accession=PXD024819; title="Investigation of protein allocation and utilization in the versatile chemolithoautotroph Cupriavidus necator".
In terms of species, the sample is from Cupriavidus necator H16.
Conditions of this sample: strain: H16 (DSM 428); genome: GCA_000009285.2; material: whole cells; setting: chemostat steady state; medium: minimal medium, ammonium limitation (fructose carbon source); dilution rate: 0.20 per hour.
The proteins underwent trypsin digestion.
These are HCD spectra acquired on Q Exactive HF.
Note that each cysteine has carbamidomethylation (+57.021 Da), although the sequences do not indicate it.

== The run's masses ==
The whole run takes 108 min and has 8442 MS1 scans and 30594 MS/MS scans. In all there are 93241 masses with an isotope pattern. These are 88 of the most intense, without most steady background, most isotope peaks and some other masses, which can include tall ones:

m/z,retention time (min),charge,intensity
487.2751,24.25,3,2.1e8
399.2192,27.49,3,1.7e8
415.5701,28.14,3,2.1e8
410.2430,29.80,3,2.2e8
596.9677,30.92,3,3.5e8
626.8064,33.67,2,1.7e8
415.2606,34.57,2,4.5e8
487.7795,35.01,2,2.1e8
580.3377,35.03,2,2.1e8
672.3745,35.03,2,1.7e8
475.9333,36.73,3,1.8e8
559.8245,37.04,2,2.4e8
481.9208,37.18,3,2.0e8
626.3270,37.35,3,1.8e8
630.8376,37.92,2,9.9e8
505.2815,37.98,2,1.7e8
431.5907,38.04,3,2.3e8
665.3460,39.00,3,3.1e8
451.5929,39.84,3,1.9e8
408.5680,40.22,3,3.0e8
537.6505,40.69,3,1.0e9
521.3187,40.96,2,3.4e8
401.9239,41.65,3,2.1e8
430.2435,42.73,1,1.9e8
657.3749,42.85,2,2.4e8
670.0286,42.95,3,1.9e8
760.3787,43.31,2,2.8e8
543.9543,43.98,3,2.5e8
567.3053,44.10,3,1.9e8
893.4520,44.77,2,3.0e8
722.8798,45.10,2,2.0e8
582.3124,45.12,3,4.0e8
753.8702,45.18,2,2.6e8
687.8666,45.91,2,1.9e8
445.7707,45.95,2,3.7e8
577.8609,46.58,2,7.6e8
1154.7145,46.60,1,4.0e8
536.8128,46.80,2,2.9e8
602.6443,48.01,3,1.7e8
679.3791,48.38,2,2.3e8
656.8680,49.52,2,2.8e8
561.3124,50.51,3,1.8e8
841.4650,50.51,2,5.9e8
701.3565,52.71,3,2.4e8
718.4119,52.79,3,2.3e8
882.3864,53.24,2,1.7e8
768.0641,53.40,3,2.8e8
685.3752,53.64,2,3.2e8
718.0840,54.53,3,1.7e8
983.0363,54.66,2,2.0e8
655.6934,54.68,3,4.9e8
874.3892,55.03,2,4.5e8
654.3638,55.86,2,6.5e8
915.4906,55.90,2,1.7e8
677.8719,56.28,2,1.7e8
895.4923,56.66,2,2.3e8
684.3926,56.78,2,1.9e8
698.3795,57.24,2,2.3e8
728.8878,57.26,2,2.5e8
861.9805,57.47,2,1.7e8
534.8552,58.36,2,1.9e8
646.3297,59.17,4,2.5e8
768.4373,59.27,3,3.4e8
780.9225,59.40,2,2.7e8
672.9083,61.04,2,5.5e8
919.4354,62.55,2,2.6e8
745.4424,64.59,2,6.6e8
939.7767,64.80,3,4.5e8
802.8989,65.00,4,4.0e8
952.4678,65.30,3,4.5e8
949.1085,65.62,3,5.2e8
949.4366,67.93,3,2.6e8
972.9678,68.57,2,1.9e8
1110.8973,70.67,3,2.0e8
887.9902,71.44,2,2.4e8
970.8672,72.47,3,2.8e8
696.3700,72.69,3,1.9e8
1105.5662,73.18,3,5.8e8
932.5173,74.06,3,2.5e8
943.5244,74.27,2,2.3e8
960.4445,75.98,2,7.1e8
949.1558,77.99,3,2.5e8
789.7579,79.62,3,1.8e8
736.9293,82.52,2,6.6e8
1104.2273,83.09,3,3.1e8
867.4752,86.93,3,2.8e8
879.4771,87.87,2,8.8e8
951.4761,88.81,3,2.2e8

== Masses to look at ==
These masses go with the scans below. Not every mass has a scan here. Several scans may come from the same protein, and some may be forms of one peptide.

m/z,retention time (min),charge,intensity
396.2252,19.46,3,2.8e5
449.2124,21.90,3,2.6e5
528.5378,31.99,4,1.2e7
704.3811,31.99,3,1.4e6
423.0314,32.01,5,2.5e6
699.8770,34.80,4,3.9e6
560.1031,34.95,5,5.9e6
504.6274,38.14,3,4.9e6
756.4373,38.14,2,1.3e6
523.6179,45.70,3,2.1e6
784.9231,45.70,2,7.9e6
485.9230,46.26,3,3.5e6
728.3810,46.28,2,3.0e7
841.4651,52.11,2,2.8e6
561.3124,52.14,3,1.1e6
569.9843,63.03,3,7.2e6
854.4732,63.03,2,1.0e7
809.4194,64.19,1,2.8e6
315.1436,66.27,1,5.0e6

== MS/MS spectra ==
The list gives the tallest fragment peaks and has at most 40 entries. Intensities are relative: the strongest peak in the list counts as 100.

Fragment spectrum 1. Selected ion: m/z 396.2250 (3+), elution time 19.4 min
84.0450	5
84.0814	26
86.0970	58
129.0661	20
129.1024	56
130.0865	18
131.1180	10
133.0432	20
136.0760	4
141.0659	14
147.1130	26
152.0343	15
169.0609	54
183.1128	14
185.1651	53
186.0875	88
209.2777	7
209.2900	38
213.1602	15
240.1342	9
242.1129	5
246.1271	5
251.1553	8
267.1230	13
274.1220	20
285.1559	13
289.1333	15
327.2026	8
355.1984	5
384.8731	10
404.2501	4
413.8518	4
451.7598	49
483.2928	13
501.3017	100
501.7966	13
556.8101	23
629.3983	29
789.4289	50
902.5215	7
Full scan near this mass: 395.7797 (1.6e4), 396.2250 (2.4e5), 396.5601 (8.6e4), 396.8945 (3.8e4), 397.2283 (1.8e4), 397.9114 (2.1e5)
Putative peptide: GQVLCKPGSIK
P(correct): 0.99
Peak labels: 501.3017: y5, 186.0875: b2, 86.0970: Imm-L/I, 129.1024: y1-H2O, 169.0609: b2-NH3, 185.1651: VL-CO internal, 789.4289: y7, 451.7598: y8^2, 629.3983: y6, 84.0814: Imm-K-NH3, 147.1130: y1, 556.8101: y10-NH3^2, 274.1220: LC internal, 133.0432: Imm-C(cam), 130.0865: y1-NH3, 289.1333: CK internal, 213.1602: VL internal, 285.1559: b3, 483.2928: y5-H2O, 251.1553: y5^2, 902.5215: y8, 84.0450: Imm-Q-NH3, 242.1129: PGS internal, 355.1984: PGSI internal, 246.1271: LC-CO internal, 404.2501: y4

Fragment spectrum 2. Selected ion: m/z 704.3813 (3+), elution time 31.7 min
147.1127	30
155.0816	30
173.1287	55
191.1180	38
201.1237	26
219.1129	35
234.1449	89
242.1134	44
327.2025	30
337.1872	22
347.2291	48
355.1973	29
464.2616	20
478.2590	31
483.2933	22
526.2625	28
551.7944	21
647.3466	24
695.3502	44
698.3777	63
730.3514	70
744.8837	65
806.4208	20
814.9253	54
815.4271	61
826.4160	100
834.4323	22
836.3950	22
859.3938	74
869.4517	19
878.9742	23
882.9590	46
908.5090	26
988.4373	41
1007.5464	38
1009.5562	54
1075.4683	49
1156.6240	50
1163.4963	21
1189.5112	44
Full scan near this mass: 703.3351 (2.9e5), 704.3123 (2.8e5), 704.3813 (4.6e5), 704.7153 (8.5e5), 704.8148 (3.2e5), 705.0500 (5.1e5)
Putative peptide: PGSIKPHTHFTGEVYILSK
P(correct): 0.99
Peak labels: 826.4160: b15^2, 234.1449: y2, 744.8837: b14^2, 698.3777: precursor-H2O^3, 815.4271: y14^2+i, 173.1287: SI-CO internal, 1009.5562: y9, 814.9253: y14^2, 1156.6240: y10, 347.2291: y3, 882.9590: b16^2, 695.3502: b13^2, 242.1134: b3, 1007.5464: y18^2, 478.2590: b9^2, 147.1127: y1, 155.0816: b2, 327.2025: a4, 355.1973: b4, 201.1237: SI internal, 908.5090: y8, 647.3466: y11^2, 878.9742: y15^2, 337.1872: b4-H2O, 483.2933: b5, 551.7944: b10^2, 464.2616: KPHT internal

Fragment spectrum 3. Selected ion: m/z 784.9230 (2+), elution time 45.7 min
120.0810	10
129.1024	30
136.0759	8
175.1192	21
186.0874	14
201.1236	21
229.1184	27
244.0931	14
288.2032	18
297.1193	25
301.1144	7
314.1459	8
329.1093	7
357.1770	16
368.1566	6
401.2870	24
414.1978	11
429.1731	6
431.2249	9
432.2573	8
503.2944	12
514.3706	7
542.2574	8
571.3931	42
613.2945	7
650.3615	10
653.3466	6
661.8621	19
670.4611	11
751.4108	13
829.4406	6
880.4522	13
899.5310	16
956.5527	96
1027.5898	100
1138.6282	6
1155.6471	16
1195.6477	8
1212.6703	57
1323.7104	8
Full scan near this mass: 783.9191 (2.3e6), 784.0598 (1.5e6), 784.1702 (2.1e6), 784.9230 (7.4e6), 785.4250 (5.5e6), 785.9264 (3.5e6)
Putative peptide: LDQGQAGDNVGLLLR
P(correct): 0.99
Peak labels: 1027.5898: y10, 956.5527: y9, 1212.6703: y12, 571.3931: y5, 229.1184: b2, 401.2870: y3, 175.1192: y1, 201.1236: a2, 661.8621: y13-H2O^2, 288.2032: y2, 1155.6471: y11, 899.5310: y8, 357.1770: b3, 244.0931: DQ internal, 186.0874: QG internal, 670.4611: y6, 414.1978: b4, 1195.6477: y12-NH3, 314.1459: QGQ internal, 1323.7104: y13-NH3, 542.2574: b5, 514.3706: y4, 613.2945: b6, 301.1144: DQG internal, 429.1731: DQGQ internal, 1138.6282: y11-NH3

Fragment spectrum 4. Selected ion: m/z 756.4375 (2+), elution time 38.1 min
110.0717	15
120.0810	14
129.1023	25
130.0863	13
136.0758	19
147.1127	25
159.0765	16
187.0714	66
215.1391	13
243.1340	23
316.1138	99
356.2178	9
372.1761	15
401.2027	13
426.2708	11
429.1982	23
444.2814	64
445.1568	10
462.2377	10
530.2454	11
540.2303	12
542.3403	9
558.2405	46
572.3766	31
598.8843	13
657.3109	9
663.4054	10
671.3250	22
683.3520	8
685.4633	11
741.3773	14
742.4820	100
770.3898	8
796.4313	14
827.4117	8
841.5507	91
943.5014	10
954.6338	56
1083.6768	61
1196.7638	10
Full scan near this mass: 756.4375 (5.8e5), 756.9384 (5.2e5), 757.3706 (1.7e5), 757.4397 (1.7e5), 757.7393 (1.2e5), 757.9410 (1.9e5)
Putative peptide: GEEIEIVGIKPTVK
P(correct): 0.99
Peak labels: 742.4820: y7, 316.1138: b3, 841.5507: y8, 187.0714: b2, 444.2814: y4, 1083.6768: y10, 954.6338: y9, 558.2405: b5, 572.3766: y5, 147.1127: y1, 129.1023: y1-H2O, 429.1982: b4, 243.1340: EI internal, 671.3250: b6, 159.0765: a2, 372.1761: EEI internal, 215.1391: EI-CO internal, 598.8843: y11^2, 401.2027: a4, 130.0863: y1-NH3, 540.2303: b5-H2O, 530.2454: a5, 426.2708: y4-H2O, 685.4633: y6, 1196.7638: y11, 663.4054: y12^2, 542.3403: y10^2, 356.2178: IEI internal, 770.3898: b7, 827.4117: b8

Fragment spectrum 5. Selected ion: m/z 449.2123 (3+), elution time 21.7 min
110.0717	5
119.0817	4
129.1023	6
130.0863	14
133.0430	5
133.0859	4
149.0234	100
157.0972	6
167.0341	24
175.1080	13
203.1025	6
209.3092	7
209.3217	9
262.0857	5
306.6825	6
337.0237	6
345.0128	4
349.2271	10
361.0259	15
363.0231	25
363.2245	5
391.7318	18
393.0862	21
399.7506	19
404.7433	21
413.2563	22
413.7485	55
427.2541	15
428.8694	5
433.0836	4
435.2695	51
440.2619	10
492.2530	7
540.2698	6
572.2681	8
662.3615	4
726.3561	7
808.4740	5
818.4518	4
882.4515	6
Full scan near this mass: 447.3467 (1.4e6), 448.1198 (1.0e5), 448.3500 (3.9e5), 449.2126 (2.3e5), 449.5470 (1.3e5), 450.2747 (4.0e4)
Putative peptide: TTCTGVEM[Oxidation]FRK
P(correct): 0.90
Peak labels: 130.0863: y1-NH3, 175.1080: a2, 572.2681: y9^2, 492.2530: y8^2, 726.3561: y5, 203.1025: b2, 540.2698: y9-CH4SO^2, 882.4515: y7, 129.1023: y1-H2O, 133.0430: Imm-C(cam), 662.3615: y5-CH4SO, 818.4518: y7-CH4SO

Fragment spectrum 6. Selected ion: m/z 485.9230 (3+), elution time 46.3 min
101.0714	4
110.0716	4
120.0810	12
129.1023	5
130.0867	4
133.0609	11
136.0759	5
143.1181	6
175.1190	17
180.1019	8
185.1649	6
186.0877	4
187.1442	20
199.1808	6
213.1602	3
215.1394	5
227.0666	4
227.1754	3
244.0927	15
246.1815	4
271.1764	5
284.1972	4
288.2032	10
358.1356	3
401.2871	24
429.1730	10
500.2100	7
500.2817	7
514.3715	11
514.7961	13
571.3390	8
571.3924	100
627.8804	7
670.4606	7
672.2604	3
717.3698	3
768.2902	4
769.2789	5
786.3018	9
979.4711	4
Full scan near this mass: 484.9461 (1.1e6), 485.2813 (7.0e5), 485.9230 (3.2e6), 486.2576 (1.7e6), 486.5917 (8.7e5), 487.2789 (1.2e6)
Against scan 3, this peptide measures about 113.08 Da lighter. Recurring here: that scan's y1, y2, y3, y4, y5 and y6. Moved by the same mass: that scan's b3 to 244.0927 (b2 here), b5 to 429.1730 (b4 here), b6 to 500.2100 (b5 here).
Putative peptide: DQGQAGDNVGLLLR
P(correct): 0.99
Peak labels: 571.3924: y5, 401.2871: y3, 175.1190: y1, 244.0927: b2, 514.3715: y4, 429.1730: b4, 288.2032: y2, 786.3018: b8, 500.2100: b5, 670.4606: y6, 199.1808: LL-CO internal, 271.1764: y2-NH3, 769.2789: b8-NH3, 186.0877: QG internal, 101.0714: Imm-Q, 768.2902: b8-H2O, 284.1972: GLL internal, 227.0666: b2-NH3, 358.1356: AGDN internal, 227.1754: LL internal, 672.2604: b7

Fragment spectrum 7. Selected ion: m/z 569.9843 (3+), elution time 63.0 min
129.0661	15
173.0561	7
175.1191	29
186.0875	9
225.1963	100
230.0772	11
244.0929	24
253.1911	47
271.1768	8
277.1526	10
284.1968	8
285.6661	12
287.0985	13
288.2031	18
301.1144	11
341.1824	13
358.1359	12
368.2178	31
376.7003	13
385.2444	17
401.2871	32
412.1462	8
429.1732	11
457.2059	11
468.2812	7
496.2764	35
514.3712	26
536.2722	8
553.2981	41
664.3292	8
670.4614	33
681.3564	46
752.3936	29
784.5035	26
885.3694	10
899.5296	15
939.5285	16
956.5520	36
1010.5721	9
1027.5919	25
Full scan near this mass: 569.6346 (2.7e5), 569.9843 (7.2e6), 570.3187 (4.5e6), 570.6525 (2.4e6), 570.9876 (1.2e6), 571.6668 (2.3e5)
Relative to scan 3, this peptide measures about 139.10 Da heavier. The peaks in common include scan 3's y1, y2, y3, y4, y6, y8, y9 and y10. Shifted by that mass: scan 3's b2 to 368.2178 (b3 here), b3 to 496.2764 (b4 here), b4 to 553.2981 (b5 here), b5 to 681.3564 (b6 here), b6 to 752.3936 (b7 here).
Putative peptide: [Delta:H(2)C(2)]-LLDQGQAGDNVGLLLR
P(correct): 0.85
Peak labels: 225.1963: a2, 253.1911: b2, 681.3564: b6, 553.2981: b5, 956.5520: y9, 496.2764: b4, 670.4614: y6, 401.2871: y3, 368.2178: b3, 752.3936: b7, 175.1191: y1, 784.5035: y7, 514.3712: y4, 1027.5919: y10, 244.0929: DQ internal, 288.2031: y2, 939.5285: y9-NH3, 899.5296: y8, 129.0661: AG internal, 287.0985: GDN internal, 358.1359: AGDN internal, 429.1732: DQGQ internal, 301.1144: DQG internal, 230.0772: DN internal, 1010.5721: y10-NH3, 186.0875: QG internal, 284.1968: GLL internal, 271.1768: y2-NH3, 536.2722: b5-NH3, 664.3292: b6-NH3, 173.0561: GD internal, 468.2812: a4

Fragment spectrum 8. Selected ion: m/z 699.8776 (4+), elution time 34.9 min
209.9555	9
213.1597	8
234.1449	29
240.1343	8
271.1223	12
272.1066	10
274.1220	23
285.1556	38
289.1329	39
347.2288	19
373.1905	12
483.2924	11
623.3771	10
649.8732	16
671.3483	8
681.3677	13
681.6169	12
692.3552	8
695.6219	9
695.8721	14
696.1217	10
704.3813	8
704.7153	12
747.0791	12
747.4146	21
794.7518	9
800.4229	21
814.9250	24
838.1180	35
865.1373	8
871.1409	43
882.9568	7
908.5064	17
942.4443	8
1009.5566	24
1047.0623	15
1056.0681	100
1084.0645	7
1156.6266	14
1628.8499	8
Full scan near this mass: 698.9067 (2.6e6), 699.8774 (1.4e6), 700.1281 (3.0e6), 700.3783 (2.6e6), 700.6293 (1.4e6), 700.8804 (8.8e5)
Relative to scan 2, the neutral mass is about 685.36 Da heavier. Shared peaks include scan 2's y2, y3, y8, y9, y10 and y14^2.
Putative peptide: GQVLCKPGSIKPHTHFTGEVYILSK
P(correct): 0.99
Peak labels: 1056.0681: y19^2, 871.1409: y23^3, 289.1329: CK internal, 285.1556: b3, 838.1180: y22^3, 234.1449: y2, 814.9250: y14^2, 1009.5566: y9, 274.1220: LC internal, 800.4229: y21^3, 747.4146: y20^3+i, 347.2288: y3, 908.5064: y8, 1047.0623: y19-H2O^2, 1156.6266: y10, 695.8721: precursor-NH3^4+i, 373.1905: VLC internal, 747.0791: y20^3, 704.7153: y19^3+i, 483.2924: PGSIK internal, 696.1217: precursor-NH3^4+2i, 623.3771: y5, 695.6219: precursor-NH3^4, 704.3813: y19^3, 213.1597: VL internal, 692.3552: b19^3, 1628.8499: y14

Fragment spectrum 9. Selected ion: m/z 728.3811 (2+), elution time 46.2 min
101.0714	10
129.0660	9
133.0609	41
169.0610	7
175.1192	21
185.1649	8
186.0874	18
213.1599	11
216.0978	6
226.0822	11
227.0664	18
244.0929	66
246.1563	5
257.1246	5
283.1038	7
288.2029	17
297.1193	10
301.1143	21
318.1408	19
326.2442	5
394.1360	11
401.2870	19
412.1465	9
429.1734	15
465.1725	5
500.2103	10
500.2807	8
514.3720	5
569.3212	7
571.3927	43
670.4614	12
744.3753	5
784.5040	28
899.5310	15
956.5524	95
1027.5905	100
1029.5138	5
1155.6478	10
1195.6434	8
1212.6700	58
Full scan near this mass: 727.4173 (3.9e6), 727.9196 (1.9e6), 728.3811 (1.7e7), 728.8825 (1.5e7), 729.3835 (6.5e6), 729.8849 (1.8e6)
Same neutral mass as scan 6, in a different charge state and at about the same time. Recurring here: scan 6's b4, b5, y1, y2, y3, y4, y5 and y6.
Putative peptide: DQGQAGDNVGLLLR
P(correct): 0.99
Peak labels: 1027.5905: y10, 956.5524: y9, 244.0929: b2, 1212.6700: y12, 571.3927: y5, 784.5040: y7, 301.1143: b3, 175.1192: y1, 401.2870: y3, 227.0664: b2-NH3, 186.0874: QG internal, 288.2029: y2, 429.1734: b4, 899.5310: y8, 670.4614: y6, 226.0822: b2-H2O, 500.2103: b5, 101.0714: Imm-Q, 1155.6478: y11, 129.0660: AG internal, 412.1465: b4-NH3, 1195.6434: y12-NH3, 283.1038: b3-H2O, 569.3212: y11-H2O^2, 216.0978: a2, 257.1246: GQA internal, 514.3720: y4

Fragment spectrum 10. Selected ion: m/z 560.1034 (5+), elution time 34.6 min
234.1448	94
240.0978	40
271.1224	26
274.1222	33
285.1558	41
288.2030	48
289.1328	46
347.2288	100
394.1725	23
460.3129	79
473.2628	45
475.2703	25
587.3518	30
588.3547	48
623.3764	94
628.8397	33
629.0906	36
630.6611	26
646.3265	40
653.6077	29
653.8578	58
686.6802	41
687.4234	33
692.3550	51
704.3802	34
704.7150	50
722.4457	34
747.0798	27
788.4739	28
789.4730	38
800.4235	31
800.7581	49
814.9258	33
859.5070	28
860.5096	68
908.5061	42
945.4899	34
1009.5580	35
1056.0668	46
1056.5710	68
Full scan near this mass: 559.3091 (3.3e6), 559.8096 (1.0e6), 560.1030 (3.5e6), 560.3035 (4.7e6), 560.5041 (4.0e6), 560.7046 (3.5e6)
The same neutral mass as scan 8, in a different charge state and at about the same time. Shared peaks include scan 8's y5, y8, y9, y14^2, y19^2, y19^3, y20^3 and y21^3.
Putative peptide: GQVLCKPGSIKPHTHFTGEVYILSK
P(correct): 0.99
Peak labels: 347.2288: y3, 623.3764: y5, 234.1448: y2, 460.3129: y4, 1056.5710: y19^2+i, 692.3550: b19^3, 704.7150: y19^3+i, 800.7581: y21^3+i, 1056.0668: y19^2, 289.1328: CK internal, 908.5061: y8, 285.1558: b3, 1009.5580: y9, 722.4457: y6, 704.3802: y19^3, 814.9258: y14^2, 274.1222: LC internal, 800.4235: y21^3, 747.0798: y20^3

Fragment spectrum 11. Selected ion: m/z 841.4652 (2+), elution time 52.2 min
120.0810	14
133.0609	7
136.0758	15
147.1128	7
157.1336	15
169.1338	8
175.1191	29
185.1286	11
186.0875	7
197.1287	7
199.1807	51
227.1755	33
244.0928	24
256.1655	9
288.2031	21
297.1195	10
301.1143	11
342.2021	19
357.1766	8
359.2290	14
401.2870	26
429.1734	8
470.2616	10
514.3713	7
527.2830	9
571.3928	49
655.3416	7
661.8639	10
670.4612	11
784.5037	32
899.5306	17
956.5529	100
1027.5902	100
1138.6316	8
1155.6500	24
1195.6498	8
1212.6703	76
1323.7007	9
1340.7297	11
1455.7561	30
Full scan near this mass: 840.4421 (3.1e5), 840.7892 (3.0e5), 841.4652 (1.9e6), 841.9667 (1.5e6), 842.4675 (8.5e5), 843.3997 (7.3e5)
Relative to scan 7, the neutral mass is about 26.02 Da lighter. The peaks in common include that scan's y2, y3, y4, y6, y7, y8, y9 and y10. Shifted by that mass: that scan's b2 to 227.1755, b3 to 342.2021, b4 to 470.2616, b5 to 527.2830, b6 to 655.3416.
Putative peptide: LLDQGQAGDNVGLLLR
P(correct): 0.99
Peak labels: 1027.5902: y10, 956.5529: y9, 1212.6703: y12, 199.1807: a2, 571.3928: y5, 227.1755: b2, 784.5037: y7, 1455.7561: y14, 175.1191: y1, 401.2870: y3, 1155.6500: y11, 244.0928: DQ internal, 288.2031: y2, 342.2021: b3, 899.5306: y8, 670.4612: y6, 1340.7297: y13, 301.1143: DQG internal, 661.8639: y13-H2O^2, 470.2616: b4, 527.2830: b5, 1323.7007: y13-NH3, 1195.6498: y12-NH3, 1138.6316: y11-NH3, 357.1766: LDQ internal, 429.1734: DQGQ internal, 514.3713: y4, 655.3416: b6, 186.0875: QG internal

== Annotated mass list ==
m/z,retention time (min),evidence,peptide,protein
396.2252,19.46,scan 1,GQVLCKPGSIK,tuf1
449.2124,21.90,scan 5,TTCTGVEM[Oxidation]FRK,tuf1
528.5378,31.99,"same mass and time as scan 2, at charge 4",PGSIKPHTHFTGEVYILSK,tuf1
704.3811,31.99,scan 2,PGSIKPHTHFTGEVYILSK,tuf1
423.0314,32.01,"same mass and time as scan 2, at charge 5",PGSIKPHTHFTGEVYILSK,tuf1
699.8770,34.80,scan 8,GQVLCKPGSIKPHTHFTGEVYILSK,tuf1
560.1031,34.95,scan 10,GQVLCKPGSIKPHTHFTGEVYILSK,tuf1
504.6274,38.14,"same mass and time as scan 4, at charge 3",GEEIEIVGIKPTVK,tuf1
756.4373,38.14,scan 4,GEEIEIVGIKPTVK,tuf1
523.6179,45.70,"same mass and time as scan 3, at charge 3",LDQGQAGDNVGLLLR,tuf1
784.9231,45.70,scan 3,LDQGQAGDNVGLLLR,tuf1
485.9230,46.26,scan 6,DQGQAGDNVGLLLR,tuf1
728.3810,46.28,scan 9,DQGQAGDNVGLLLR,tuf1
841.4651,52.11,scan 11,LLDQGQAGDNVGLLLR,tuf1
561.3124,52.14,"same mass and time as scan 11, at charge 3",LLDQGQAGDNVGLLLR,tuf1
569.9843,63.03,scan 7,[Delta:H(2)C(2)]-LLDQGQAGDNVGLLLR,tuf1
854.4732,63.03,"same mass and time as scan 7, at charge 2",[Delta:H(2)C(2)]-LLDQGQAGDNVGLLLR,tuf1
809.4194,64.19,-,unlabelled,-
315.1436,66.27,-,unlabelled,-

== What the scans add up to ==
- Scans 1, 2, 3, 4, 5, 6, 7, 8, 9, 10 and 11: 8 peptides of Elongation factor Tu (tuf1, Q0K5Z9). These scans cover residues 242-282 and 292-316 of its 396 residues.